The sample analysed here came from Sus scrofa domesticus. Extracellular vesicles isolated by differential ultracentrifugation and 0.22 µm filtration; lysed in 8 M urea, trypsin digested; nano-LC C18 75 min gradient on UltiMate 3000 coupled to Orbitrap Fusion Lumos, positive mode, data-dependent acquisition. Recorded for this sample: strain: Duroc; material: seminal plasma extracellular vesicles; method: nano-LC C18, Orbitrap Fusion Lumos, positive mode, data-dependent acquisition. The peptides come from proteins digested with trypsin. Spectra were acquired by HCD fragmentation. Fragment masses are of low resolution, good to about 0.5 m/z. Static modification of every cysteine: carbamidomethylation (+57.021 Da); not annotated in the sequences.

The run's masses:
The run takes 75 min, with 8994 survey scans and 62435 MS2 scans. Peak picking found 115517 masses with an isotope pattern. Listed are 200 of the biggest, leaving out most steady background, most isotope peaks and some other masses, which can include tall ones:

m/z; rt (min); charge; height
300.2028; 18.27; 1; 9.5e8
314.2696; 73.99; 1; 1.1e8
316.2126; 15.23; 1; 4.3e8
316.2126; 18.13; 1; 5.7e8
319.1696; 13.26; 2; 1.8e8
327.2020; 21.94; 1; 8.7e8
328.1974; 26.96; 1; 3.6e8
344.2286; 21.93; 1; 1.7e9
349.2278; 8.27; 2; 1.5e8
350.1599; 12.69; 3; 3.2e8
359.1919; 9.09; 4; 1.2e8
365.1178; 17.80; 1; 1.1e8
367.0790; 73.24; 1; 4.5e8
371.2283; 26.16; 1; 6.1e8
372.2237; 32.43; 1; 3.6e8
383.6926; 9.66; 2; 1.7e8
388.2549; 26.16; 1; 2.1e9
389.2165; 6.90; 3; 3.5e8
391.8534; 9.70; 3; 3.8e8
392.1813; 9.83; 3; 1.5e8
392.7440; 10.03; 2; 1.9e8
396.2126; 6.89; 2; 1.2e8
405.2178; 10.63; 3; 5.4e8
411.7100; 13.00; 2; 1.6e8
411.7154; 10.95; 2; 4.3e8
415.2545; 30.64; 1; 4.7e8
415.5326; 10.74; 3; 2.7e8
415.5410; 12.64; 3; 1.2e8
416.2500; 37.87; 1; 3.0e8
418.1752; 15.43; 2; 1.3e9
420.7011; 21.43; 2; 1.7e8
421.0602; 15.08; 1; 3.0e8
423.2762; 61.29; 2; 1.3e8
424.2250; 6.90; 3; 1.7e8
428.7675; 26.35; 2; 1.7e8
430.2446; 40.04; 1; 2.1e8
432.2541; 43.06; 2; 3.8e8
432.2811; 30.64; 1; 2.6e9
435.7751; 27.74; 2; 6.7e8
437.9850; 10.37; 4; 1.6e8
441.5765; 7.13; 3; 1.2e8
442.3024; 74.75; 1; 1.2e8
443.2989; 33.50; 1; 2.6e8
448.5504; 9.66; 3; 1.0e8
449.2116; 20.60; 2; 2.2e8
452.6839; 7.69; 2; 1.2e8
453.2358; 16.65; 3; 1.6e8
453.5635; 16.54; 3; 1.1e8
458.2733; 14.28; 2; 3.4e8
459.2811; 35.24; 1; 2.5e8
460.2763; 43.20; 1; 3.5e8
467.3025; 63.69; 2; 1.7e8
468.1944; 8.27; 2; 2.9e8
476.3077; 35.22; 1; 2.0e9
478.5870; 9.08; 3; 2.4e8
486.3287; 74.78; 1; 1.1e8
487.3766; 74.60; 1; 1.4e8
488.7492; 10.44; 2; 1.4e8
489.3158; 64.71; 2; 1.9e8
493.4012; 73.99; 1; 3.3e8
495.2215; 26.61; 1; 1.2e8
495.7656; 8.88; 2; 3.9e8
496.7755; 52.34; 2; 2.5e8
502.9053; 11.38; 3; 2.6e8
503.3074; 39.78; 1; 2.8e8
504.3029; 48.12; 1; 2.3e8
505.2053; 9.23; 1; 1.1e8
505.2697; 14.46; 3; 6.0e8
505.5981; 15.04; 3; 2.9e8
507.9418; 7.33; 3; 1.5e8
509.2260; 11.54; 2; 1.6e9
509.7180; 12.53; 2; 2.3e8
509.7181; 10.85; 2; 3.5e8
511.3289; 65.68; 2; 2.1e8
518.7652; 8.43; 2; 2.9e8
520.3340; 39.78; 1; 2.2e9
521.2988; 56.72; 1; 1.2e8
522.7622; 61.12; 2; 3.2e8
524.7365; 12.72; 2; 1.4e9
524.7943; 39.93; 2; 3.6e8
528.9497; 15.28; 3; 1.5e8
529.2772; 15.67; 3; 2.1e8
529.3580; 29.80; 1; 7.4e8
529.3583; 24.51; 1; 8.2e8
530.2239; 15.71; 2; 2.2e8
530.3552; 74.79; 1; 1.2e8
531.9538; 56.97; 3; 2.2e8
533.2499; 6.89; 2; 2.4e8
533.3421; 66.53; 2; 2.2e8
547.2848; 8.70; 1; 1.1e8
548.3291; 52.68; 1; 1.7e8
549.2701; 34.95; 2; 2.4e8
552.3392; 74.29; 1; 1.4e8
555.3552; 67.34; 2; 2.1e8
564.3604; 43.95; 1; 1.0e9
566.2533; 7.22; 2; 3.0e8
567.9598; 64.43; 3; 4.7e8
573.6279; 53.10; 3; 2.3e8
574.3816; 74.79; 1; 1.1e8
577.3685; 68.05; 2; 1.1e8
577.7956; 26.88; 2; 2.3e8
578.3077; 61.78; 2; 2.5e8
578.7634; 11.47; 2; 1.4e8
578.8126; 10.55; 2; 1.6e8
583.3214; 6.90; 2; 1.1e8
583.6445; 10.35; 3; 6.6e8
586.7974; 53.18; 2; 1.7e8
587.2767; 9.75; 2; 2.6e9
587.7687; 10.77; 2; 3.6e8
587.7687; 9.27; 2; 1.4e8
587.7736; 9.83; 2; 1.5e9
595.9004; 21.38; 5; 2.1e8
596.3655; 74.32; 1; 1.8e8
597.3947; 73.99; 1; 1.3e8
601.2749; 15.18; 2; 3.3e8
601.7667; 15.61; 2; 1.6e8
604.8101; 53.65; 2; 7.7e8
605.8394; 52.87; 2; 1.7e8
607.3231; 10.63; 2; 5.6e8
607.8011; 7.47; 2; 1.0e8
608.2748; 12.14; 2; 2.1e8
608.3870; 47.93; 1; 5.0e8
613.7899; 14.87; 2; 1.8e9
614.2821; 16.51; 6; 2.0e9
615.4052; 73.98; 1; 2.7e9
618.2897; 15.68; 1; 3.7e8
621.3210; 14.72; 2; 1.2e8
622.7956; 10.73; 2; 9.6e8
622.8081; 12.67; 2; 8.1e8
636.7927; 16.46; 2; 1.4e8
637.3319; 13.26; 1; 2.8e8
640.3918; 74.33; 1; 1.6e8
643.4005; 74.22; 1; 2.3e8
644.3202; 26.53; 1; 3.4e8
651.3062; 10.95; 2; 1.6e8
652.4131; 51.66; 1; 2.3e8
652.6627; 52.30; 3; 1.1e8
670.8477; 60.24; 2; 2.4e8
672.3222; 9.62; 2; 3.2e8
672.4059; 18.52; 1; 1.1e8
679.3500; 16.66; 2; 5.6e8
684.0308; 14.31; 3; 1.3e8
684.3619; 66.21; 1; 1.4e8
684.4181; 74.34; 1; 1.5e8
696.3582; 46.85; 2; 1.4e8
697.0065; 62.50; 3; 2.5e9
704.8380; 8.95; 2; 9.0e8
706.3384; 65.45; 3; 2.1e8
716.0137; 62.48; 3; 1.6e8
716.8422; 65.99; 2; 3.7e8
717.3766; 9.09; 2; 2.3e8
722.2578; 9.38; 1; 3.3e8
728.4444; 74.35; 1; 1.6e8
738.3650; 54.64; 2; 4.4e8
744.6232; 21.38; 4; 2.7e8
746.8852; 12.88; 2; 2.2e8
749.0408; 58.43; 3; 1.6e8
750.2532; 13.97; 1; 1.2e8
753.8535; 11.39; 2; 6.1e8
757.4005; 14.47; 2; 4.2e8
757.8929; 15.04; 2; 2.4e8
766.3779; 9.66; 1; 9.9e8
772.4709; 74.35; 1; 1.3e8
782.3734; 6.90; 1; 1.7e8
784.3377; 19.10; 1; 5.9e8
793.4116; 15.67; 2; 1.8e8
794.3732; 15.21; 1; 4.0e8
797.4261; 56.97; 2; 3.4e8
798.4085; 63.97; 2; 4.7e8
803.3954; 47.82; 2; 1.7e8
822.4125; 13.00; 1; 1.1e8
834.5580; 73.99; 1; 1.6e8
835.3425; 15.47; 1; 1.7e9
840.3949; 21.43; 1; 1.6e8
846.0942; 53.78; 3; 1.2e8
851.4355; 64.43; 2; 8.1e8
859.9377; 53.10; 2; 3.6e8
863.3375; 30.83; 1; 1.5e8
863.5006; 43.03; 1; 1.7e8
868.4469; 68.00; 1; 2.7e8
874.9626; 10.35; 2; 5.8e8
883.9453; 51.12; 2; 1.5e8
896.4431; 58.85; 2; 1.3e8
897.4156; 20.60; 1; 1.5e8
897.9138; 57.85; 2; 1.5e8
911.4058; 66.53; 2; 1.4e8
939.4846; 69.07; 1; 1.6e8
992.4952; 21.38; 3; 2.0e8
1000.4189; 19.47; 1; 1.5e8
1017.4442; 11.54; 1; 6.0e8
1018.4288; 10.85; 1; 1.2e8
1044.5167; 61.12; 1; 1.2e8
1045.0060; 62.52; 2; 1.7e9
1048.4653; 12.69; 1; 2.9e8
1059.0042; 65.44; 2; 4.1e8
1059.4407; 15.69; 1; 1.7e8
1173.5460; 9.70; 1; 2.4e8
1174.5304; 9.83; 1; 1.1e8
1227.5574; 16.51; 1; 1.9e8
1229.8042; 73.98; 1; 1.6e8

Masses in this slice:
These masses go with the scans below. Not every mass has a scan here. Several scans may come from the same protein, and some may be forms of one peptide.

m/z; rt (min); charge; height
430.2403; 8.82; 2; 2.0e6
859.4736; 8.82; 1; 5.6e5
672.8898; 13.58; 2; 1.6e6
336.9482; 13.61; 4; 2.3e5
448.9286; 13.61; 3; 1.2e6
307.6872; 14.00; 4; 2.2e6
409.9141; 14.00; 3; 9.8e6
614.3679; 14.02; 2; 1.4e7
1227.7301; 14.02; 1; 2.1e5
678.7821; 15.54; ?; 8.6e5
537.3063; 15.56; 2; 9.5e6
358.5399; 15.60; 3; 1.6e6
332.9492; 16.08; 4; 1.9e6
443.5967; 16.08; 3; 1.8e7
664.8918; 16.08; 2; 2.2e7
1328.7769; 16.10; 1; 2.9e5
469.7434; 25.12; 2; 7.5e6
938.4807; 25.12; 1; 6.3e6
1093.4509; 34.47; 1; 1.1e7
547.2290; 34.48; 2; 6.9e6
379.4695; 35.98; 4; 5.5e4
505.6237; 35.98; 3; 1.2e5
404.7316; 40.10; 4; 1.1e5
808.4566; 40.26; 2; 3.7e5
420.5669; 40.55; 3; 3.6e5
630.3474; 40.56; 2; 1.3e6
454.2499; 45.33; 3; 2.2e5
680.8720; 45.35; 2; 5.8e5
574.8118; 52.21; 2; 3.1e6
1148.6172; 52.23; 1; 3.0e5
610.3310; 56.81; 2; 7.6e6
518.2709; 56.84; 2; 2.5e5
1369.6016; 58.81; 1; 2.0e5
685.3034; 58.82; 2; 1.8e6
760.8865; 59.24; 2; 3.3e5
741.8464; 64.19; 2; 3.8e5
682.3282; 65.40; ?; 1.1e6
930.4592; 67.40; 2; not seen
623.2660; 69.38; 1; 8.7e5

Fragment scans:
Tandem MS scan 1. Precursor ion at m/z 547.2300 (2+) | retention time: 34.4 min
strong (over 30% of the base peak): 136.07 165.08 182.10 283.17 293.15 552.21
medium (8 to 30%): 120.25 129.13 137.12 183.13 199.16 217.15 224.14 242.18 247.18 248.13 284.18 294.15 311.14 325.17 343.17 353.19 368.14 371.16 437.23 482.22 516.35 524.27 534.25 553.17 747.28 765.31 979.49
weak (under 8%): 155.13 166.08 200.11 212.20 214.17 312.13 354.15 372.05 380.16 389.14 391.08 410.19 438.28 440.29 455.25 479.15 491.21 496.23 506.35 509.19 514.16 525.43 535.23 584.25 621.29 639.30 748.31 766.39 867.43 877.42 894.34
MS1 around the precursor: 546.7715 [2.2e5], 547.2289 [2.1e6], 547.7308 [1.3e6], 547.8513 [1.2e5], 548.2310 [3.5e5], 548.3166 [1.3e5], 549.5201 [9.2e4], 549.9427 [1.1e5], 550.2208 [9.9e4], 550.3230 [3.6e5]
Potential peptides: {"FYGSSPGSEY": "almost certain"}
Source protein: Major seminal plasma glycoprotein PSP-II (P35496)
Fragment annotation:
- 136.07: imm(Y)
- 182.10: y_1
- 283.17: a_2
- 165.08: y_1-NH3
- 293.15: b_2-H2O
- 552.21: y_5
- 311.14: y_2 or b_2
- 524.27: b_5-H2O
- 437.23: b_4-H2O or y_4-H2O
- 534.25: y_5-H2O
- 368.14: b_3
- 765.31: b_8-H2O or y_8-H2O
- 894.34: b_9-H2O
- 380.16: y_3-H2O

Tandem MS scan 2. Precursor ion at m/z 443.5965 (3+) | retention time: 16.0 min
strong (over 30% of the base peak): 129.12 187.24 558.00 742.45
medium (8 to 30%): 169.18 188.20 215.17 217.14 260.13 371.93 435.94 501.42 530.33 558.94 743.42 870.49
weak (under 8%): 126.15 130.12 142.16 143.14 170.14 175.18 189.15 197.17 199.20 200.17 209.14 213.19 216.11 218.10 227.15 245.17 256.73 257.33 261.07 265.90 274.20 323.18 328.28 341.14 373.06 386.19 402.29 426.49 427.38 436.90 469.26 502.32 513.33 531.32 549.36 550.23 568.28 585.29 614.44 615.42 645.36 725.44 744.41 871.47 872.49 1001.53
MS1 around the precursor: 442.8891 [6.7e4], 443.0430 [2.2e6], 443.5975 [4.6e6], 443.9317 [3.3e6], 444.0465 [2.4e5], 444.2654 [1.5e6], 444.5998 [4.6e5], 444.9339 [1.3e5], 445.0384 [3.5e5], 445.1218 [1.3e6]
Potential peptides: {"TILMKPDQKVR": "almost certain"}
Source protein: Major seminal plasma glycoprotein PSP-II (P35496)
Fragment annotation:
- 187.24: a_2
- 742.45: y_6
- 558.00: y_9++
- 435.94: y_7++
- 743.42: y_6 13C
- 215.17: b_2
- 371.93: y_6++
- 870.49: y_7
- 530.33: y_4
- 501.42: y_8++
- 175.18: y_1
- 871.47: y_7 13C
- 645.36: y_5
- 531.32: y_4 13C
- 725.44: y_6-NH3
- 274.20: y_2
- 614.44: y_10++
- 1001.53: y_8
- 265.90: y_4++
- 513.33: y_4-NH3
- 402.29: y_3

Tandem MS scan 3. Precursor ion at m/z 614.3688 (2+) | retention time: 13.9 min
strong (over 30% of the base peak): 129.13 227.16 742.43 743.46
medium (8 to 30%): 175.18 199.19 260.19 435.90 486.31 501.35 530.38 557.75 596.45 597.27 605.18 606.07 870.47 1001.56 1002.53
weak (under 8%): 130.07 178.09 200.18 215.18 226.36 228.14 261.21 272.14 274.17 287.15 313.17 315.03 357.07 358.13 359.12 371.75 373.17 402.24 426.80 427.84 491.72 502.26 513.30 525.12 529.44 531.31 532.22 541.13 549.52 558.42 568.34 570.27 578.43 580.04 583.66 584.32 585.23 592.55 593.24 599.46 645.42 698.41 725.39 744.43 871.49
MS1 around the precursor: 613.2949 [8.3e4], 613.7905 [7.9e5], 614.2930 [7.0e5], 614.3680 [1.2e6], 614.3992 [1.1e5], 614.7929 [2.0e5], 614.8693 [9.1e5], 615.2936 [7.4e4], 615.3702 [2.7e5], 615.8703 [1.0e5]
Compared with scan 2, the neutral mass is about 101.04 Da lighter. The peaks in common include scan 2's y_5, y_6, y_6++, y_7, y_7++, y_8, y_8++ and y_9++.
Potential peptides: {"ILMKPDQKVR": "almost certain"}
Source protein: Major seminal plasma glycoprotein PSP-II (P35496)
Fragment annotation:
- 742.43: y_6
- 227.16: b_2
- 743.46: y_6 13C
- 1001.56: y_8
- 199.19: a_2
- 870.47: y_7
- 435.90: y_7++
- 501.35: y_8++
- 557.75: y_9++
- 530.38: y_4
- 605.18: prec-H2O++
- 1002.53: y_8 13C
- 175.18: y_1
- 486.31: b_4
- 371.75: y_6++
- 871.49: y_7 13C
- 531.31: y_4 13C
- 725.39: y_6-NH3
- 645.42: y_5
- 698.41: b_6
- 402.24: y_3
- 274.17: y_2
- 513.30: y_4-NH3

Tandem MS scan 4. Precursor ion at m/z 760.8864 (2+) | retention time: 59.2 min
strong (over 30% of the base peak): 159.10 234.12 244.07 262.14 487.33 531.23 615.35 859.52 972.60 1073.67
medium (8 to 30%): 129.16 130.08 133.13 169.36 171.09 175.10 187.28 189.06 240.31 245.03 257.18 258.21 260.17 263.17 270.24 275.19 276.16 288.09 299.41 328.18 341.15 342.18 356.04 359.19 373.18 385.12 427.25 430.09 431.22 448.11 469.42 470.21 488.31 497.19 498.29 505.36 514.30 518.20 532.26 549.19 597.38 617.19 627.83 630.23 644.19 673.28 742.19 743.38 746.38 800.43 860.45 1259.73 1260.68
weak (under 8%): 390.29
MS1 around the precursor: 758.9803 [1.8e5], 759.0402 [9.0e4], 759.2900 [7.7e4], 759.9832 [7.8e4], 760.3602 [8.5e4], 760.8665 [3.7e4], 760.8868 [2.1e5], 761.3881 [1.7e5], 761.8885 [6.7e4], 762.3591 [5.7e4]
Potential peptides: {"CTWTILMKPDQK": "almost certain"}
Source protein: Major seminal plasma glycoprotein PSP-II (P35496)
Fragment annotation:
- 487.33: y_4
- 859.52: y_7
- 1073.67: y_9
- 244.07: b_2-H2O
- 262.14: b_2
- 159.10: imm(W)
- 234.12: a_2
- 972.60: y_8
- 531.23: b_4-H2O
- 615.35: y_5
- 746.38: y_6
- 129.16: y_1-H2O
- 549.19: b_4
- 275.19: y_2
- 258.21: y_2-NH3
- 1259.73: y_10
- 257.18: y_2-H2O
- 488.31: y_4 13C
- 448.11: b_3
- 1260.68: y_10 13C
- 373.18: y_3-NH3
- 860.45: y_7 13C
- 532.26: b_4-H2O 13C
- 133.13: a_1
- 597.38: y_5-H2O
- 390.29: y_3

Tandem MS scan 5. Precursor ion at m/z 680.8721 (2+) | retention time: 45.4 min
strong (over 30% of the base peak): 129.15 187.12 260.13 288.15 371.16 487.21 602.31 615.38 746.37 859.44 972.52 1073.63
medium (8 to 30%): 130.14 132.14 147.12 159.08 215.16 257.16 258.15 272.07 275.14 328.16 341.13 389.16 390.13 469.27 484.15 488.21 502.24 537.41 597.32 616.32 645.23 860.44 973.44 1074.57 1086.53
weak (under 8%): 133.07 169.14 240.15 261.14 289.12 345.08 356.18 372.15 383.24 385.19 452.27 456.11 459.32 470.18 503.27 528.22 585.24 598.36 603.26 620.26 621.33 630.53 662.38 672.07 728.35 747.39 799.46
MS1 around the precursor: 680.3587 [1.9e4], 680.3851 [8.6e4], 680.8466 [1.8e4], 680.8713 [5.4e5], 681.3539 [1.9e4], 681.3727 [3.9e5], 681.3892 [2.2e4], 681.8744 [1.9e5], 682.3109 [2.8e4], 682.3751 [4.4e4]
Relative to scan 4, the neutral mass is about 160.03 Da lighter. Shared peaks include that scan's y_2, y_3, y_4, y_5, y_6, y_7, y_8 and y_9. Shifted by that mass: scan 4's b_3 to 288.15 (b_2 here), b_4 to 389.16 (b_3 here).
Potential peptides: {"TWTILMKPDQK": "almost certain"}
Source protein: Major seminal plasma glycoprotein PSP-II (P35496)
Fragment annotation:
- 260.13: a_2
- 487.21: y_4
- 1073.63: y_9
- 288.15: b_2
- 859.44: y_7
- 129.15: y_1-H2O
- 615.38: y_5
- 746.37: y_6
- 371.16: b_3-H2O
- 972.52: y_8
- 389.16: b_3
- 275.14: y_2
- 258.15: y_2-NH3
- 860.44: y_7 13C
- 484.15: b_4-H2O
- 257.16: y_2-H2O
- 597.32: b_5-H2O or y_5-H2O
- 537.41: y_9++
- 1074.57: y_9 13C
- 469.27: y_4-H2O
- 1086.53: b_9
- 147.12: y_1
- 502.24: b_4
- 488.21: y_4 13C
- 973.44: y_8 13C
- 390.13: y_3
- 159.08: imm(W)
- 616.32: y_5 13C
- 747.39: y_6 13C
- 672.07: prec-H2O++
- 630.53: y_10++
- 621.33: y_10-H2O++

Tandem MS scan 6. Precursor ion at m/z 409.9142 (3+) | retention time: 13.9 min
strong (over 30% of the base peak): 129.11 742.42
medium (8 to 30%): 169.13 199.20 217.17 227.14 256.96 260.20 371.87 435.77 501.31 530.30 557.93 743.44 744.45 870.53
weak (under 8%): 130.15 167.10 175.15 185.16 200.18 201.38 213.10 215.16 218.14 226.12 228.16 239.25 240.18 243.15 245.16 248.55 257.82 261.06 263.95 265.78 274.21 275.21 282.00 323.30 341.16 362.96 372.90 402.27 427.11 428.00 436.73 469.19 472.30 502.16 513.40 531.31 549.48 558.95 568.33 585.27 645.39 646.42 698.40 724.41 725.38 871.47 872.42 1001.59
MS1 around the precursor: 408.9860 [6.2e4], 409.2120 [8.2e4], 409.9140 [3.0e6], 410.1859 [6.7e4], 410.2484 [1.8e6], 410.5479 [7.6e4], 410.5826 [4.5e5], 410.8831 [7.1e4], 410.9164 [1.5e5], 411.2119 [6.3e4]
Same neutral mass as scan 3, at another charge and at about the same time. The peaks in common include scan 3's y_5, y_6, y_6++, y_7, y_7++, y_8, y_8++ and y_9++.
Potential peptides: {"ILMKPDQKVR": "almost certain"}
Source protein: Major seminal plasma glycoprotein PSP-II (P35496)
Fragment annotation:
- 742.42: y_6
- 743.44: y_6 13C
- 371.87: y_6++
- 199.20: a_2
- 435.77: y_7++
- 557.93: y_9++
- 530.30: y_4
- 501.31: y_8++
- 870.53: y_7
- 227.14: b_2
- 175.15: y_1
- 274.21: y_2
- 645.39: y_5
- 402.27: y_3
- 725.38: y_6-NH3
- 531.31: y_4 13C
- 513.40: y_4-NH3
- 871.47: y_7 13C
- 698.40: b_6
- 1001.59: y_8
- 646.42: y_5 13C

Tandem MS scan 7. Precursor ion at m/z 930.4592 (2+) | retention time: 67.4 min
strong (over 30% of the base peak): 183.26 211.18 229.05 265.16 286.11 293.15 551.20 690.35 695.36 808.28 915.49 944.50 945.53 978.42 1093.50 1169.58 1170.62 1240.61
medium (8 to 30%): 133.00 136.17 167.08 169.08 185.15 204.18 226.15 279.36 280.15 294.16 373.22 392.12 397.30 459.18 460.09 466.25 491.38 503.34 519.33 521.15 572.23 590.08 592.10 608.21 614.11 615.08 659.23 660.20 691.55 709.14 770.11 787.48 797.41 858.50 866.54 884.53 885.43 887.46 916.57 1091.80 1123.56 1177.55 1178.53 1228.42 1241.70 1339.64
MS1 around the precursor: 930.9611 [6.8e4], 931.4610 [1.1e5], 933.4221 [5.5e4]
Potential peptides: {"EYVEVFDGLLSGPSYGK": "almost certain"}
Source protein: Major seminal plasma glycoprotein PSP-II (P35496)
Fragment annotation:
- 1240.61: y_12
- 1093.50: y_11
- 551.20: y_5
- 978.42: y_10
- 265.16: a_2
- 695.36: y_7
- 808.28: y_8
- 293.15: b_2
- 521.15: b_4
- 608.21: y_6
- 392.12: b_3
- 1241.70: y_12 13C
- 1339.64: y_13
- 204.18: y_2

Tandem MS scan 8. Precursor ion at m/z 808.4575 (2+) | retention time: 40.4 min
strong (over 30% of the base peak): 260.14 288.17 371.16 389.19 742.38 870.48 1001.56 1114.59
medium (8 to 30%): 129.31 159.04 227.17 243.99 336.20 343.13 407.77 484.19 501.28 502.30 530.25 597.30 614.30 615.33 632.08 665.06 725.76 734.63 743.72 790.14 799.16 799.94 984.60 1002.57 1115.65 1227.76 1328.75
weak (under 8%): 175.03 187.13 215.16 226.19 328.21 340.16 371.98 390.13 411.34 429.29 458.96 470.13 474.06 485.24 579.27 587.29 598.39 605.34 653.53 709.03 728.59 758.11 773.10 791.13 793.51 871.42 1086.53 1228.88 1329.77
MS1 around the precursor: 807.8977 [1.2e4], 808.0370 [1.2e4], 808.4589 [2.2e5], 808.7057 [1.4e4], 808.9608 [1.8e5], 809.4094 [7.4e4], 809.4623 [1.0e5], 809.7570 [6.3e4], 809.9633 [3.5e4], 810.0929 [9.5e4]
Relative to scan 5, the neutral mass is about 255.17 Da heavier. Recurring here: that scan's b_2, b_3, b_4 and b_9. Moved by the same mass: that scan's y_2 to 530.25 (y_4 here), y_4 to 742.38 (y_6 here), y_5 to 870.48 (y_7 here), y_6 to 1001.56 (y_8 here), y_7 to 1114.59 (y_9 here).
Potential peptides: {"TWTILMKPDQKVR": "almost certain"}
Source protein: Major seminal plasma glycoprotein PSP-II (P35496)
Fragment annotation:
- 742.38: y_6
- 1001.56: y_8
- 1114.59: y_9
- 870.48: y_7
- 260.14: a_2
- 288.17: b_2
- 389.19: b_3
- 371.16: b_3-H2O
- 530.25: y_4
- 1328.75: y_11
- 1002.57: y_8 13C
- 1115.65: y_9 13C
- 484.19: b_4-H2O
- 1227.76: y_10
- 665.06: y_11++
- 597.30: b_5-H2O
- 615.33: b_5
- 614.30: y_10++
- 501.28: y_8++
- 159.04: imm(W)
- 984.60: y_8-NH3
- 502.30: b_4
- 1329.77: y_11 13C
- 758.11: y_12++
- 598.39: b_5-H2O 13C
- 175.03: y_1
- 871.42: y_7 13C
- 587.29: a_5
- 1228.88: y_10 13C
- 371.98: b_3-H2O 13C
- 390.13: b_3 13C
- 605.34: y_10-H2O++
- 1086.53: b_9

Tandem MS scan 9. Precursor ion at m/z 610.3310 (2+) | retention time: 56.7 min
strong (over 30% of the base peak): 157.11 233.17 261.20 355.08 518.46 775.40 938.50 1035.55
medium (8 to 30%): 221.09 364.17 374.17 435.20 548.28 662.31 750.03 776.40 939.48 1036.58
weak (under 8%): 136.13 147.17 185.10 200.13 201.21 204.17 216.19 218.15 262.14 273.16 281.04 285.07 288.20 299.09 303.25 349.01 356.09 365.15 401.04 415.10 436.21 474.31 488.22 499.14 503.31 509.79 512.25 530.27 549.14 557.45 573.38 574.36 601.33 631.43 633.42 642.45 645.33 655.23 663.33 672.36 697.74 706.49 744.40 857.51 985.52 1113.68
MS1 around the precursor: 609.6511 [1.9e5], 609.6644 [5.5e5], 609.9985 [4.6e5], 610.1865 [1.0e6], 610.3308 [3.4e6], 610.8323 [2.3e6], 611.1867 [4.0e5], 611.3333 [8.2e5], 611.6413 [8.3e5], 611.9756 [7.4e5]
Potential peptides: {"AIPYLNLACGK": "almost certain"}
Source protein: Major seminal plasma glycoprotein PSP-II (P35496)
Fragment annotation:
- 518.46: y_9++
- 775.40: y_7
- 1035.55: y_9
- 157.11: a_2
- 938.50: y_8
- 662.31: y_6
- 435.20: y_4
- 364.17: y_3
- 776.40: y_7 13C
- 1036.58: y_9 13C
- 548.28: y_5
- 939.48: y_8 13C
- 204.17: y_2
- 663.33: y_6 13C
- 185.10: b_2
- 549.14: y_5 13C
- 601.33: prec-H2O++
- 436.21: y_4 13C
- 365.15: y_3 13C
- 136.13: imm(Y)
- 645.33: y_6-NH3
- 147.17: y_1
- 672.36: b_6

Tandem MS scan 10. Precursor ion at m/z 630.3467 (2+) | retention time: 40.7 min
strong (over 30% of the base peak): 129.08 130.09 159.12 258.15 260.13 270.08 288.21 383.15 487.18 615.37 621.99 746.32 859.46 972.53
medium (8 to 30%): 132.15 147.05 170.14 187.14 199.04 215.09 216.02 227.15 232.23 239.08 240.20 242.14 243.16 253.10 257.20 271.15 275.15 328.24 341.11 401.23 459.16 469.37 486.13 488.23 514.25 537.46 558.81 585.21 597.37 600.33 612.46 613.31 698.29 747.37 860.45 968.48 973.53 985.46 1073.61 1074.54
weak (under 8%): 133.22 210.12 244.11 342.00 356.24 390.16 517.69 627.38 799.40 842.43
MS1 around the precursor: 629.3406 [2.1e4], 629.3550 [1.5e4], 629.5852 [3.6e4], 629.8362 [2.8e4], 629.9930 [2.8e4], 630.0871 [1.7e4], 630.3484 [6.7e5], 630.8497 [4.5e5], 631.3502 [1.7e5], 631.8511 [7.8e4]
Compared with scan 5, the neutral mass is about 101.05 Da lighter. The peaks in common include that scan's y_3, y_4, y_5, y_6, y_7, y_8, y_9 and y_9++. Moved by the same mass: scan 5's b_3 to 288.21 (b_2 here), b_4 to 401.23 (b_3 here), b_9 to 985.46 (b_8 here).
Potential peptides: {"WTILMKPDQK": "almost certain"}
Source protein: Major seminal plasma glycoprotein PSP-II (P35496)
Fragment annotation:
- 487.18: y_4
- 859.46: y_7
- 972.53: y_8
- 270.08: b_2-H2O
- 383.15: b_3-H2O
- 288.21: b_2
- 746.32: y_6
- 258.15: y_2-NH3
- 129.08: y_1-H2O
- 615.37: y_5
- 260.13: a_2
- 275.15: y_2
- 1073.61: y_9
- 401.23: b_3
- 537.46: y_9++
- 257.20: y_2-H2O
- 860.45: y_7 13C
- 514.25: b_4
- 985.46: b_8
- 973.53: y_8 13C
- 147.05: y_1
- 488.23: y_4 13C
- 1074.54: y_9 13C
- 747.37: y_6 13C
- 968.48: b_8-NH3
- 390.16: y_3
- 627.38: b_5-H2O

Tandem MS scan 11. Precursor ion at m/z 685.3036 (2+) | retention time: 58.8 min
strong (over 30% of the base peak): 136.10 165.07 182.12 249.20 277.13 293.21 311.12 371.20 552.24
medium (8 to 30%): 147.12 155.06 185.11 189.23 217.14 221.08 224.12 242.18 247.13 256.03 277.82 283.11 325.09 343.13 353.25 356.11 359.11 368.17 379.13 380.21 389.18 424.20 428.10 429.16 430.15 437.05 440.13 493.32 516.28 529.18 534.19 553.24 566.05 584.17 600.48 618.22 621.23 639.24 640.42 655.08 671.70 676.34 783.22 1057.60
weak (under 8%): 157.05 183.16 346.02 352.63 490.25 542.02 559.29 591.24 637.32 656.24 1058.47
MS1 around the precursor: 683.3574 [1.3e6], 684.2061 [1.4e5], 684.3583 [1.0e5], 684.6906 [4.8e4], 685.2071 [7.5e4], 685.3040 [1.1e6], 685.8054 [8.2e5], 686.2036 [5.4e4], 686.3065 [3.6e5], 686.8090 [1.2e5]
Potential peptides: {"IYFYGSSPGSEY": "almost certain"}
Source protein: Major seminal plasma glycoprotein PSP-II (P35496)
Fragment annotation:
- 552.24: y_5
- 136.10: imm(Y)
- 277.13: b_2
- 182.12: y_1
- 249.20: a_2
- 165.07: y_1-NH3
- 311.12: y_2
- 424.20: b_3
- 639.24: y_6
- 534.19: y_5-H2O
- 553.24: y_5 13C
- 783.22: y_8
- 676.34: prec-H2O++
- 621.23: y_6-H2O
- 640.42: y_6 13C
- 559.29: a_4

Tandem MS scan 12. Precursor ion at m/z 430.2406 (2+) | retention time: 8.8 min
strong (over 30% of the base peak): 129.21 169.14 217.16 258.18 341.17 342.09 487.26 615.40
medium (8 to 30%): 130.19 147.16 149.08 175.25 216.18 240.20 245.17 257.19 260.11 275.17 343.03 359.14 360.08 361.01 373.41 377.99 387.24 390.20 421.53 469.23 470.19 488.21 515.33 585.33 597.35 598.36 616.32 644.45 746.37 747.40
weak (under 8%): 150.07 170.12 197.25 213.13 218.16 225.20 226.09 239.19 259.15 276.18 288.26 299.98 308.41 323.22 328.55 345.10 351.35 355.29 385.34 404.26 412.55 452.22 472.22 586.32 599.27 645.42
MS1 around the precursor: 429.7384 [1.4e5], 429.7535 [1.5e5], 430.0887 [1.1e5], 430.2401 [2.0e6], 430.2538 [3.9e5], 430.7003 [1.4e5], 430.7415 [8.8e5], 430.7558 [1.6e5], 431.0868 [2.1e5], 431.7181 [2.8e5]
Relative to scan 10, this peptide measures about 400.21 Da lighter. Shared peaks include scan 10's y_1, y_2, y_3, y_4, y_5 and y_6. Shifted by that mass: scan 10's b_8 to 585.33 (b_5 here).
Potential peptides: {"LMKPDQK": "almost certain"}
Source protein: Major seminal plasma glycoprotein PSP-II (P35496)
Fragment annotation:
- 129.21: y_1-H2O
- 487.26: y_4
- 217.16: a_2
- 615.40: y_5
- 258.18: y_2-NH3
- 275.17: y_2
- 257.19: y_2-H2O
- 488.21: y_4 13C
- 746.37: y_6
- 616.32: y_5 13C
- 421.53: prec-H2O++
- 585.33: b_5
- 147.16: y_1
- 390.20: y_3
- 597.35: y_5-H2O
- 470.19: y_4-NH3 or b_4
- 469.23: y_4-H2O
- 245.17: b_2
- 452.22: b_4-H2O
- 586.32: b_5 13C
- 355.29: b_3-H2O

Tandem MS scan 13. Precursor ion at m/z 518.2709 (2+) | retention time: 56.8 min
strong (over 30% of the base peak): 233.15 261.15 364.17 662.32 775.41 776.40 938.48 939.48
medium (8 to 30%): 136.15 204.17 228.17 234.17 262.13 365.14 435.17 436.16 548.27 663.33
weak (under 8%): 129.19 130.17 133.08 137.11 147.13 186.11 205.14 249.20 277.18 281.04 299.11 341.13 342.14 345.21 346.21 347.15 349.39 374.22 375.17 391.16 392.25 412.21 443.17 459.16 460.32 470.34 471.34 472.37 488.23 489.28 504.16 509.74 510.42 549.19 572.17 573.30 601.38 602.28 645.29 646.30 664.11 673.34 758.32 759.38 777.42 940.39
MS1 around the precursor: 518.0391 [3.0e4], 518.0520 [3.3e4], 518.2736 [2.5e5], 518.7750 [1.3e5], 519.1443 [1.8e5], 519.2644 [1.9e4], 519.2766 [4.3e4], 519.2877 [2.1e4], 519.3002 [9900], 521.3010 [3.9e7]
Relative to scan 9, this peptide measures about 184.12 Da lighter. Shared peaks include that scan's y_1, y_2, y_3, y_4, y_5, y_6, y_7 and y_8. Moved by the same mass: scan 9's b_6 to 488.23 (b_4 here).
Potential peptides: {"PYLNLACGK": "almost certain"}
Source protein: Major seminal plasma glycoprotein PSP-II (P35496)
Fragment annotation:
- 233.15: a_2
- 775.41: y_7
- 261.15: b_2
- 662.32: y_6
- 364.17: y_3
- 938.48: y_8
- 435.17: y_4
- 136.15: imm(Y)
- 204.17: y_2
- 548.27: y_5
- 365.14: y_3 13C
- 436.16: y_4 13C
- 374.22: b_3
- 488.23: b_4
- 129.19: y_1-H2O
- 645.29: y_6-NH3
- 147.13: y_1
- 601.38: b_5
- 347.15: y_3-NH3
- 573.30: a_5
- 646.30: y_6-NH3 13C
- 186.11: y_2-H2O
- 758.32: y_7-NH3

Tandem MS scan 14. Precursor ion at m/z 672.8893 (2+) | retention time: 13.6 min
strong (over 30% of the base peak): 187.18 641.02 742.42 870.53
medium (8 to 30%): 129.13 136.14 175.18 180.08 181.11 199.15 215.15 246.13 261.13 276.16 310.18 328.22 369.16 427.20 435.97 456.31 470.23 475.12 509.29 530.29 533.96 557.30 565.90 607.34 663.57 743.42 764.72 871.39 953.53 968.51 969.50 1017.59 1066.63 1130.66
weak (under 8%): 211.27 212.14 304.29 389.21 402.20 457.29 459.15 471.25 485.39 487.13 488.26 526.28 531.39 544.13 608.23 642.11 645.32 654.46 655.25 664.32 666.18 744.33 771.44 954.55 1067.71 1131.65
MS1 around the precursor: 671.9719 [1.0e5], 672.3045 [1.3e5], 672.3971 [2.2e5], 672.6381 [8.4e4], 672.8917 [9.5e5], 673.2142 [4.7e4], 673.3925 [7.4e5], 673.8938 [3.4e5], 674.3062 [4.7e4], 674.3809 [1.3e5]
Compared with scan 2, the neutral mass is about 16.00 Da heavier. Shared peaks include that scan's b_2, y_1, y_3, y_4, y_5, y_6, y_7 and y_7++. Moved by the same mass, divided by the ion's charge: scan 2's y_8 to 1017.59, y_8++ to 509.29, y_9++ to 565.90.
Potential peptides: {"TILM[Oxidation]KPDQKVR": "almost certain"}
Source protein: Major seminal plasma glycoprotein PSP-II (P35496)
Fragment annotation:
- 742.42: y_6
- 187.18: a_2
- 870.53: y_7
- 215.15: b_2
- 565.90: y_9++
- 743.42: y_6 13C
- 530.29: y_4
- 175.18: y_1
- 1130.66: y_9
- 328.22: b_3
- 1017.59: y_8
- 871.39: y_7 13C
- 509.29: y_8++
- 310.18: b_3-H2O
- 435.97: y_7++
- 475.12: b_4
- 402.20: y_3
- 531.39: y_4 13C
- 645.32: y_5
- 1131.65: y_9 13C

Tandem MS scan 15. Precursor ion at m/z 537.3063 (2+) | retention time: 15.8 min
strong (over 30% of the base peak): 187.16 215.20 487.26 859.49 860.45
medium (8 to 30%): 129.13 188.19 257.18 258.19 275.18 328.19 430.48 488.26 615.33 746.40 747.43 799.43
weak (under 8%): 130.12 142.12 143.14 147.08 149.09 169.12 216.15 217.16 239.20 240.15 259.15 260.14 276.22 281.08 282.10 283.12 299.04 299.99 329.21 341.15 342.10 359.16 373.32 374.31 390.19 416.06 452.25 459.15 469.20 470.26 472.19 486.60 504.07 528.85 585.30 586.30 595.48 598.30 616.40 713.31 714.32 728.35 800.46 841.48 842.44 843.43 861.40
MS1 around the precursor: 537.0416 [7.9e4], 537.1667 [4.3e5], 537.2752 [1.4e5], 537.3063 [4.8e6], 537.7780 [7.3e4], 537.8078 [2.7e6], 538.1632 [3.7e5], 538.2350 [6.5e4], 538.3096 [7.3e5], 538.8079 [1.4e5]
Against scan 10, this peptide measures about 186.08 Da lighter. Recurring here: scan 10's y_1, y_2, y_3, y_4, y_5, y_6 and y_7. Shifted by that mass: that scan's b_3 to 215.20 (b_2 here), b_4 to 328.19 (b_3 here), b_8 to 799.43 (b_7 here).
Potential peptides: {"TILMKPDQK": "almost certain"}
Source protein: Major seminal plasma glycoprotein PSP-II (P35496)
Fragment annotation:
- 187.16: a_2
- 859.49: y_7
- 487.26: y_4
- 215.20: b_2
- 430.48: y_7++
- 746.40: y_6
- 258.19: y_2-NH3
- 328.19: b_3
- 615.33: y_5
- 275.18: y_2
- 129.13: y_1-H2O
- 747.43: y_6 13C
- 488.26: y_4 13C
- 257.18: y_2-H2O
- 799.43: b_7
- 616.40: y_5 13C
- 147.08: y_1
- 470.26: y_4-NH3
- 842.44: y_7-NH3
- 469.20: y_4-H2O
- 728.35: y_6-H2O
- 843.43: y_7-NH3 13C
- 390.19: y_3
- 598.30: y_5-NH3
- 841.48: y_7-H2O

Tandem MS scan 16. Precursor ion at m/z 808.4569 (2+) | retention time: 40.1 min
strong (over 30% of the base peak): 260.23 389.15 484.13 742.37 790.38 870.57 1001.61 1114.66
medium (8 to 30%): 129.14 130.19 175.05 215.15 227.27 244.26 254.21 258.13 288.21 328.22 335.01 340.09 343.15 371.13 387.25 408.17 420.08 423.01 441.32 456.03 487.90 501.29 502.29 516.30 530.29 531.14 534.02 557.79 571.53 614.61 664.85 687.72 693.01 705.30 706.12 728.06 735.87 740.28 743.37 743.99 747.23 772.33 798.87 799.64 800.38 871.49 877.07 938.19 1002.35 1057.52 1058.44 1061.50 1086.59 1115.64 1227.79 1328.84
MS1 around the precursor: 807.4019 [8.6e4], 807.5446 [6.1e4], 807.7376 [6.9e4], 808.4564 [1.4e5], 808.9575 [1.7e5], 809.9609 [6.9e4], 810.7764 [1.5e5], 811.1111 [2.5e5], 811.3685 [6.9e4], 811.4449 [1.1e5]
The same precursor as scan 8 and at about the same time. The peaks in common include that scan's y_6, y_7, y_8, y_8++, y_9, y_10, y_10++ and y_11.
Potential peptides: {"TWTILMKPDQKVR": "almost certain"}
Source protein: Major seminal plasma glycoprotein PSP-II (P35496)
Fragment annotation:
- 742.37: y_6
- 1001.61: y_8
- 1114.66: y_9
- 870.57: y_7
- 484.13: b_4-H2O
- 260.23: a_2
- 389.15: b_3
- 371.13: b_3-H2O
- 288.21: b_2
- 530.29: y_4
- 502.29: b_4
- 501.29: y_8++
- 799.64: prec-H2O++
- 175.05: y_1
- 614.61: y_10++
- 1115.64: y_9 13C
- 743.37: y_6 13C
- 1086.59: b_9
- 1227.79: y_10
- 871.49: y_7 13C
- 1328.84: y_11

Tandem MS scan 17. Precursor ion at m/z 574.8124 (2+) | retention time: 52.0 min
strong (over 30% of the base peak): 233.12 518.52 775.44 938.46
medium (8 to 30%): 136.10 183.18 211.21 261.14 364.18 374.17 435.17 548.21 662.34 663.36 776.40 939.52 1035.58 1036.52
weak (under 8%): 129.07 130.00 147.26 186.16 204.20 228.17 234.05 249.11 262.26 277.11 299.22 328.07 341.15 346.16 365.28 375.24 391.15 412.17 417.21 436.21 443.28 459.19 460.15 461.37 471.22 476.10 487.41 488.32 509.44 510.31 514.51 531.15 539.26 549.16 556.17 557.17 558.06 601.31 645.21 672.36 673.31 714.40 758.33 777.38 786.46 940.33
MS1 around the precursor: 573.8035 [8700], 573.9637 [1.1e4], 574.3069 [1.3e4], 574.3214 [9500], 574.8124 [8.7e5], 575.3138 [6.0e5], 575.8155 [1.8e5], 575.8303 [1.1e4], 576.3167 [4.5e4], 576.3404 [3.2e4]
Relative to scan 9, the neutral mass is about 71.04 Da lighter. Recurring here: scan 9's y_3, y_4, y_5, y_6, y_7, y_8, y_9 and y_9++. Shifted by that mass: that scan's b_6 to 601.31 (b_5 here).
Potential peptides: {"IPYLNLACGK": "almost certain"}
Source protein: Major seminal plasma glycoprotein PSP-II (P35496)
Fragment annotation:
- 518.52: y_9++
- 775.44: y_7
- 938.46: y_8
- 939.52: y_8 13C
- 662.34: y_6
- 1035.58: y_9
- 776.40: y_7 13C
- 374.17: b_3
- 364.18: y_3
- 435.17: y_4
- 1036.52: y_9 13C
- 211.21: b_2
- 183.18: a_2
- 136.10: imm(Y)
- 548.21: y_5
- 663.36: y_6 13C
- 204.20: y_2
- 436.21: y_4 13C
- 129.07: y_1-H2O
- 601.31: b_5
- 375.24: b_3 13C
- 417.21: y_4-H2O
- 365.28: y_3 13C
- 487.41: b_4
- 147.26: y_1
- 549.16: y_5 13C
- 758.33: y_7-NH3
- 186.16: y_2-H2O
- 714.40: b_6

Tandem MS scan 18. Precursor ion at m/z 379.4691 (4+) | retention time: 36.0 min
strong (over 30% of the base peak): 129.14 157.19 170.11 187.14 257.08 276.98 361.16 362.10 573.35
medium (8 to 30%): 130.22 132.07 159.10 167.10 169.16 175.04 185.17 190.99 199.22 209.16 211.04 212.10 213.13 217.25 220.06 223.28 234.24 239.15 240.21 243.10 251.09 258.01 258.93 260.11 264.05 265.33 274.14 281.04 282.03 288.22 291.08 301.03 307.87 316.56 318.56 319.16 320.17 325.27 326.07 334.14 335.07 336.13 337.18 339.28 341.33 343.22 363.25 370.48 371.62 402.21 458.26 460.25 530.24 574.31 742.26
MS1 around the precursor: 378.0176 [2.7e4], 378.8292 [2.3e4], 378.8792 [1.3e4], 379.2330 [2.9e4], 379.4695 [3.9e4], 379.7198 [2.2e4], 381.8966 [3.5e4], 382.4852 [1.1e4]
Against scan 16, the neutral mass is about 101.05 Da lighter. The peaks in common include that scan's y_1, y_4 and y_6. Shifted by that mass: scan 16's b_3 to 288.22 (b_2 here).
Potential peptides: {"WTILMKPDQKVR": "almost certain"}
Source protein: Major seminal plasma glycoprotein PSP-II (P35496)
Fragment annotation:
- 157.19: y_1-H2O
- 371.62: y_6++
- 175.04: y_1
- 742.26: y_6
- 274.14: y_2
- 288.22: b_2
- 530.24: y_4
- 402.21: y_3

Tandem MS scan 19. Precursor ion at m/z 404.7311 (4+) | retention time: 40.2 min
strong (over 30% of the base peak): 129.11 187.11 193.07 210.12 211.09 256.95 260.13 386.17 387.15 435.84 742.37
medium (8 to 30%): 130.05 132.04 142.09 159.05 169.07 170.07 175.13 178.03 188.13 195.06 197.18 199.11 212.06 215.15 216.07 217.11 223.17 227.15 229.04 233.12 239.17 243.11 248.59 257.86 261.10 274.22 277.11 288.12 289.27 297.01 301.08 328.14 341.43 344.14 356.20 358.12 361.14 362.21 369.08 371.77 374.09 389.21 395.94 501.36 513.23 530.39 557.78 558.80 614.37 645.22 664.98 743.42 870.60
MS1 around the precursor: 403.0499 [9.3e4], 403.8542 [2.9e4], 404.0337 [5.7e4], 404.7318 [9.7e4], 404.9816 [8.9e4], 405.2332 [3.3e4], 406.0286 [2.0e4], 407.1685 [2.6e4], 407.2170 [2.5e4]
Same neutral mass as scan 16, at another charge and at about the same time. Recurring here: that scan's b_2, b_3, y_1, y_4, y_6, y_7, y_8++ and y_10++.
Potential peptides: {"TWTILMKPDQKVR": "almost certain"}
Source protein: Major seminal plasma glycoprotein PSP-II (P35496)
Fragment annotation:
- 742.37: y_6
- 260.13: a_2
- 435.84: y_7++
- 159.05: imm(W)
- 371.77: y_6++
- 288.12: b_2
- 743.42: y_6 13C
- 274.22: y_2
- 557.78: y_9++
- 501.36: y_8++
- 175.13: y_1
- 614.37: y_10++
- 664.98: y_11++
- 870.60: y_7
- 530.39: y_4
- 389.21: b_3
- 645.22: y_5
- 361.14: a_3

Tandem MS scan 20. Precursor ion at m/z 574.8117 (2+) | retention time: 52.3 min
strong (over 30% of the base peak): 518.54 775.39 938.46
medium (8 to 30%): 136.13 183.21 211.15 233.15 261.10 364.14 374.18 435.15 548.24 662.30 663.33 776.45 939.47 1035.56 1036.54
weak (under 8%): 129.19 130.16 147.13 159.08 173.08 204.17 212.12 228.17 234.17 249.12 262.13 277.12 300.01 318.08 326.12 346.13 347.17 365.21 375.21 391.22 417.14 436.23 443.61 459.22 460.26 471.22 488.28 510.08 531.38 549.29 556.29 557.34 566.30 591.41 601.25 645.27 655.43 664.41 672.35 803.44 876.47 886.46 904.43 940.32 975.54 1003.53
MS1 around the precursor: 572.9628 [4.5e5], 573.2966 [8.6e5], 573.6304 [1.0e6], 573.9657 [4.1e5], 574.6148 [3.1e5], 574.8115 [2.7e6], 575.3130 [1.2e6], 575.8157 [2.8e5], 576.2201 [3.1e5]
Same precursor as scan 17 and at about the same time. Recurring here: scan 17's y_3, y_4, y_5, y_6, y_7, y_8, y_9 and y_9++.
Potential peptides: {"IPYLNLACGK": "almost certain"}
Source protein: Major seminal plasma glycoprotein PSP-II (P35496)
Fragment annotation:
- 518.54: y_9++
- 775.39: y_7
- 938.46: y_8
- 662.30: y_6
- 939.47: y_8 13C
- 364.14: y_3
- 776.45: y_7 13C
- 1035.56: y_9
- 435.15: y_4
- 374.18: b_3
- 1036.54: y_9 13C
- 548.24: y_5
- 663.33: y_6 13C
- 183.21: a_2
- 136.13: imm(Y)
- 211.15: b_2
- 147.13: y_1
- 204.17: y_2
- 601.25: b_5
- 645.27: y_6-NH3
- 549.29: y_5 13C
- 459.22: a_4
- 365.21: y_3 13C
- 436.23: y_4 13C
- 375.21: b_3 13C
- 417.14: y_4-H2O

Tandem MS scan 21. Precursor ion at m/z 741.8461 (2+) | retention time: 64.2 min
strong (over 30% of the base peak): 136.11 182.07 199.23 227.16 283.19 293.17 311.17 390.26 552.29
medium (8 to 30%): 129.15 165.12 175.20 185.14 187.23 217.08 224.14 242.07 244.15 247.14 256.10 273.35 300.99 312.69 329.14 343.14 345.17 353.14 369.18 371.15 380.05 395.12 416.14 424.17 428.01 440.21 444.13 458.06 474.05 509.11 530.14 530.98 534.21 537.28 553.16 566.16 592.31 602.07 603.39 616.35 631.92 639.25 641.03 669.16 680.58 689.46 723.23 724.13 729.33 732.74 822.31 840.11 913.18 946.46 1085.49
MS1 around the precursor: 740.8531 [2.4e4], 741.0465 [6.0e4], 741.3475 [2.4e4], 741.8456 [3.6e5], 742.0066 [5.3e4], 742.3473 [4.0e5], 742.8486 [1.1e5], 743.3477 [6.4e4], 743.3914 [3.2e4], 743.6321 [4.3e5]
Against scan 11, this peptide measures about 113.09 Da heavier. The peaks in common include scan 11's y_1, y_2, y_5 and y_6. Moved by the same mass: scan 11's b_2 to 390.26 (b_3 here), b_3 to 537.28 (b_4 here).
Potential peptides: {"LIYFYGSSPGSEY": "almost certain"}
Source protein: Major seminal plasma glycoprotein PSP-II (P35496)
Fragment annotation:
- 552.29: y_5
- 182.07: y_1
- 136.11: imm(Y)
- 199.23: a_2
- 227.16: b_2
- 311.17: y_2
- 390.26: b_3
- 537.28: b_4
- 639.25: y_6
- 553.16: y_5 13C
- 534.21: y_5-H2O
- 1085.49: b_10
- 946.46: y_9
- 732.74: prec-H2O++

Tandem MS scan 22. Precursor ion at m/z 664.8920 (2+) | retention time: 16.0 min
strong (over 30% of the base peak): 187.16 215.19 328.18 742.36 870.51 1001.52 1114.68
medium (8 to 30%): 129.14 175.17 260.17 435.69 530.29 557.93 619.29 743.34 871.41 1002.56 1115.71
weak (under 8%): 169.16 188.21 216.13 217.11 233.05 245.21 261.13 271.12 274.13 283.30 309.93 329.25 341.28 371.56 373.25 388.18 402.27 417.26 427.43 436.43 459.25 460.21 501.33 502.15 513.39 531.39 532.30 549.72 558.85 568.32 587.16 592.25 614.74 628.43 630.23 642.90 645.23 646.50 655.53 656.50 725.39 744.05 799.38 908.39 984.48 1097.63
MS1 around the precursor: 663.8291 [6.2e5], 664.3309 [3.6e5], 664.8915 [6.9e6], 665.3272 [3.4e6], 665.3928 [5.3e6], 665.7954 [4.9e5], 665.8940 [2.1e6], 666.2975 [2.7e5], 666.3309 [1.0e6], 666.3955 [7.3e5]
Same neutral mass as scan 2, at another charge and at about the same time. Recurring here: scan 2's y_3, y_4, y_6, y_7, y_7++, y_8, y_8++ and y_9++.
Potential peptides: {"TILMKPDQKVR": "almost certain"}
Source protein: Major seminal plasma glycoprotein PSP-II (P35496)
Fragment annotation:
- 742.36: y_6
- 187.16: a_2
- 215.19: b_2
- 328.18: b_3
- 1001.52: y_8
- 1114.68: y_9
- 870.51: y_7
- 557.93: y_9++
- 743.34: y_6 13C
- 530.29: y_4
- 435.69: y_7++
- 1002.56: y_8 13C
- 1115.71: y_9 13C
- 871.41: y_7 13C
- 175.17: y_1
- 501.33: y_8++
- 459.25: b_4
- 725.39: y_6-NH3
- 531.39: y_4 13C
- 984.48: y_8-NH3
- 513.39: y_4-NH3
- 274.13: y_2
- 799.38: b_7
- 1097.63: y_9-NH3
- 402.27: y_3

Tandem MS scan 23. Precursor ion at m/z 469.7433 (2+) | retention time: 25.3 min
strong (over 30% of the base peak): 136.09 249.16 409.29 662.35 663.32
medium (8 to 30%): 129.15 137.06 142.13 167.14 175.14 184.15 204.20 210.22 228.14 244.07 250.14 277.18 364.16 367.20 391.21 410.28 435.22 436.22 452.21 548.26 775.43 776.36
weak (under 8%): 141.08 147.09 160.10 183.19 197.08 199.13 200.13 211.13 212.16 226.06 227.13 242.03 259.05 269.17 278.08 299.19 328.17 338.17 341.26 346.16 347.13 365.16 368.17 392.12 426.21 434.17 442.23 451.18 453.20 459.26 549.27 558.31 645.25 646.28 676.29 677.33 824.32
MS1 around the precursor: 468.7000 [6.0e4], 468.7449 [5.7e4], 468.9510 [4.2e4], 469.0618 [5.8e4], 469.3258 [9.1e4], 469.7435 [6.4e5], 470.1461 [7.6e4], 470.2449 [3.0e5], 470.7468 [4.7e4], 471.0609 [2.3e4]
Against scan 13, the neutral mass is about 97.06 Da lighter. Recurring here: scan 13's y_1, y_2, y_3, y_4, y_5, y_6 and y_7. Shifted by that mass: scan 13's b_3 to 277.18 (b_2 here), b_4 to 391.21 (b_3 here).
Potential peptides: {"YLNLACGK": "almost certain"}
Source protein: Major seminal plasma glycoprotein PSP-II (P35496)
Fragment annotation:
- 249.16: a_2
- 662.35: y_6
- 435.22: y_4
- 364.16: y_3
- 548.26: y_5
- 277.18: b_2
- 204.20: y_2
- 436.22: y_4 13C
- 775.43: y_7
- 129.15: y_1-H2O
- 391.21: b_3
- 365.16: y_3 13C
- 549.27: y_5 13C
- 147.09: y_1
- 346.16: y_3-H2O
- 558.31: b_5-NH3

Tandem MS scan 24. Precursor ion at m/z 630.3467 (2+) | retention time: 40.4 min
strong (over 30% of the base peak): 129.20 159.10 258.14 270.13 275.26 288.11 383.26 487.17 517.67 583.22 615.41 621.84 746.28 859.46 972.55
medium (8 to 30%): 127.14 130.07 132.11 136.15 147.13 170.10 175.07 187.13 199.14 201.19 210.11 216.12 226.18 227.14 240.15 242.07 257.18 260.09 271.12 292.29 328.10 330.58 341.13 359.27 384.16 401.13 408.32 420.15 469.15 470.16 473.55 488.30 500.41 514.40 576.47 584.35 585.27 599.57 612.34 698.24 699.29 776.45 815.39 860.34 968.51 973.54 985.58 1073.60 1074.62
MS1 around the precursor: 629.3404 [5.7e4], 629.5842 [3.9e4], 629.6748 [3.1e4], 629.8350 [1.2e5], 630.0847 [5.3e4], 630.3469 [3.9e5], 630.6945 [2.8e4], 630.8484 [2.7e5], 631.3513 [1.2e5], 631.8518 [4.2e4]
The same precursor as scan 10 and at about the same time. Recurring here: that scan's y_1, y_2, y_4, y_5, y_6, y_7, y_8 and y_9.
Potential peptides: {"WTILMKPDQK": "almost certain"}
Source protein: Major seminal plasma glycoprotein PSP-II (P35496)
Fragment annotation:
- 487.17: y_4
- 859.46: y_7
- 270.13: b_2-H2O
- 972.55: y_8
- 258.14: y_2-NH3
- 288.11: b_2
- 383.26: b_3-H2O
- 746.28: y_6
- 275.26: y_2
- 615.41: y_5
- 257.18: y_2-H2O
- 260.09: a_2
- 1073.60: y_9
- 985.58: b_8
- 401.13: b_3
- 384.16: b_3-H2O 13C
- 860.34: y_7 13C
- 514.40: b_4
- 147.13: y_1
- 488.30: y_4 13C
- 968.51: b_8-NH3
- 973.54: y_8 13C
- 1074.62: y_9 13C

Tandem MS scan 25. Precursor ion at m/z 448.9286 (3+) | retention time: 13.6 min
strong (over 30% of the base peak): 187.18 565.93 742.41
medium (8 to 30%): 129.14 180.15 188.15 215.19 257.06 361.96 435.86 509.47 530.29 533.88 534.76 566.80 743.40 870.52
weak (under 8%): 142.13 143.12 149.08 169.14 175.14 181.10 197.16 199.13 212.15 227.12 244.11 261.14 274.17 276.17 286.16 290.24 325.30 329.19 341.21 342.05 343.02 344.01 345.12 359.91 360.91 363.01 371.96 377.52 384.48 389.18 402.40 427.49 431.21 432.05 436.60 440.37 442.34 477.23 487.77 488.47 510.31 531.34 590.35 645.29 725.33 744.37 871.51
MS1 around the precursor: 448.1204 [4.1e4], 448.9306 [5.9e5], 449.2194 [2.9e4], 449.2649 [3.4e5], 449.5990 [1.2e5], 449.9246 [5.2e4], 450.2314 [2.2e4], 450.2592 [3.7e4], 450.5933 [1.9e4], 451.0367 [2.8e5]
Same neutral mass as scan 14, at another charge and at about the same time. Shared peaks include that scan's y_3, y_4, y_5, y_6, y_7, y_7++, y_8++ and y_9++.
Potential peptides: {"TILM[Oxidation]KPDQKVR": "almost certain"}
Source protein: Major seminal plasma glycoprotein PSP-II (P35496)
Fragment annotation:
- 187.18: a_2
- 742.41: y_6
- 565.93: y_9++
- 743.40: y_6 13C
- 870.52: y_7
- 509.47: y_8++
- 215.19: b_2
- 435.86: y_7++
- 530.29: y_4
- 175.14: y_1
- 197.16: b_2-H2O
- 871.51: y_7 13C
- 645.29: y_5
- 274.17: y_2
- 531.34: y_4 13C
- 402.40: y_3

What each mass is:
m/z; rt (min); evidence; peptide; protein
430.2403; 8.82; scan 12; LMKPDQK; Major seminal plasma glycoprotein PSP-II (P35496)
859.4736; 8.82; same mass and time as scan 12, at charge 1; LMKPDQK; Major seminal plasma glycoprotein PSP-II (P35496)
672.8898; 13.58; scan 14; TILM[Oxidation]KPDQKVR; Major seminal plasma glycoprotein PSP-II (P35496)
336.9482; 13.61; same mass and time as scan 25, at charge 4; TILM[Oxidation]KPDQKVR; Major seminal plasma glycoprotein PSP-II (P35496)
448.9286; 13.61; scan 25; TILM[Oxidation]KPDQKVR; Major seminal plasma glycoprotein PSP-II (P35496)
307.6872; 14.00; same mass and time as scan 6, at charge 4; ILMKPDQKVR; Major seminal plasma glycoprotein PSP-II (P35496)
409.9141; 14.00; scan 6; ILMKPDQKVR; Major seminal plasma glycoprotein PSP-II (P35496)
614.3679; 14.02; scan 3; ILMKPDQKVR; Major seminal plasma glycoprotein PSP-II (P35496)
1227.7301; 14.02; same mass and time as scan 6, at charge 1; ILMKPDQKVR; Major seminal plasma glycoprotein PSP-II (P35496)
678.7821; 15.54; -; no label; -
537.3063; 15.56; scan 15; TILMKPDQK; Major seminal plasma glycoprotein PSP-II (P35496)
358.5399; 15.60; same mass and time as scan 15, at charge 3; TILMKPDQK; Major seminal plasma glycoprotein PSP-II (P35496)
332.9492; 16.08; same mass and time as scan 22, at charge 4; TILMKPDQKVR; Major seminal plasma glycoprotein PSP-II (P35496)
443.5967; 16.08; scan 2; TILMKPDQKVR; Major seminal plasma glycoprotein PSP-II (P35496)
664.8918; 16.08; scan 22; TILMKPDQKVR; Major seminal plasma glycoprotein PSP-II (P35496)
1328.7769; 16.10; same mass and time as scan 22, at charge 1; TILMKPDQKVR; Major seminal plasma glycoprotein PSP-II (P35496)
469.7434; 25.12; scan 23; YLNLACGK; Major seminal plasma glycoprotein PSP-II (P35496)
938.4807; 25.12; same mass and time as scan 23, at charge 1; YLNLACGK; Major seminal plasma glycoprotein PSP-II (P35496)
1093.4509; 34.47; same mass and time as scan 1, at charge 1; FYGSSPGSEY; Major seminal plasma glycoprotein PSP-II (P35496)
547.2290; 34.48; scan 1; FYGSSPGSEY; Major seminal plasma glycoprotein PSP-II (P35496)
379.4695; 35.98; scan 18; WTILMKPDQKVR; Major seminal plasma glycoprotein PSP-II (P35496)
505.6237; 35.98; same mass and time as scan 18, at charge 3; WTILMKPDQKVR; Major seminal plasma glycoprotein PSP-II (P35496)
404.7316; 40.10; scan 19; TWTILMKPDQKVR; Major seminal plasma glycoprotein PSP-II (P35496)
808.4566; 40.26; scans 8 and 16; TWTILMKPDQKVR; Major seminal plasma glycoprotein PSP-II (P35496)
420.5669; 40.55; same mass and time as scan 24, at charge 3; WTILMKPDQK; Major seminal plasma glycoprotein PSP-II (P35496)
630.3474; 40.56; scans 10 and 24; WTILMKPDQK; Major seminal plasma glycoprotein PSP-II (P35496)
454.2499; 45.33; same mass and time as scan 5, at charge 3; TWTILMKPDQK; Major seminal plasma glycoprotein PSP-II (P35496)
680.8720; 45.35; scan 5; TWTILMKPDQK; Major seminal plasma glycoprotein PSP-II (P35496)
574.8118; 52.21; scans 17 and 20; IPYLNLACGK; Major seminal plasma glycoprotein PSP-II (P35496)
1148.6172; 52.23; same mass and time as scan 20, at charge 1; IPYLNLACGK; Major seminal plasma glycoprotein PSP-II (P35496)
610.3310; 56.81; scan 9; AIPYLNLACGK; Major seminal plasma glycoprotein PSP-II (P35496)
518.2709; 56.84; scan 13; PYLNLACGK; Major seminal plasma glycoprotein PSP-II (P35496)
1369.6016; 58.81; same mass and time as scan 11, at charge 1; IYFYGSSPGSEY; Major seminal plasma glycoprotein PSP-II (P35496)
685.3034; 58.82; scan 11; IYFYGSSPGSEY; Major seminal plasma glycoprotein PSP-II (P35496)
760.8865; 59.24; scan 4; CTWTILMKPDQK; Major seminal plasma glycoprotein PSP-II (P35496)
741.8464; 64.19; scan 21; LIYFYGSSPGSEY; Major seminal plasma glycoprotein PSP-II (P35496)
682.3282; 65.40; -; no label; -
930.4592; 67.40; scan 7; EYVEVFDGLLSGPSYGK; Major seminal plasma glycoprotein PSP-II (P35496)
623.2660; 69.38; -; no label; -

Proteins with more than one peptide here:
- Scans 1, 2, 3, 4, 5, 6, 7, 8, 9, 10, 11, 12, 13, 14, 15, 16, 17, 18, 19, 20, 21, 22, 23, 24 and 25: 17 peptides of Major seminal plasma glycoprotein PSP-II (P35496). These scans cover residues 51-64, 66-93 and 125-137 of its 137 residues.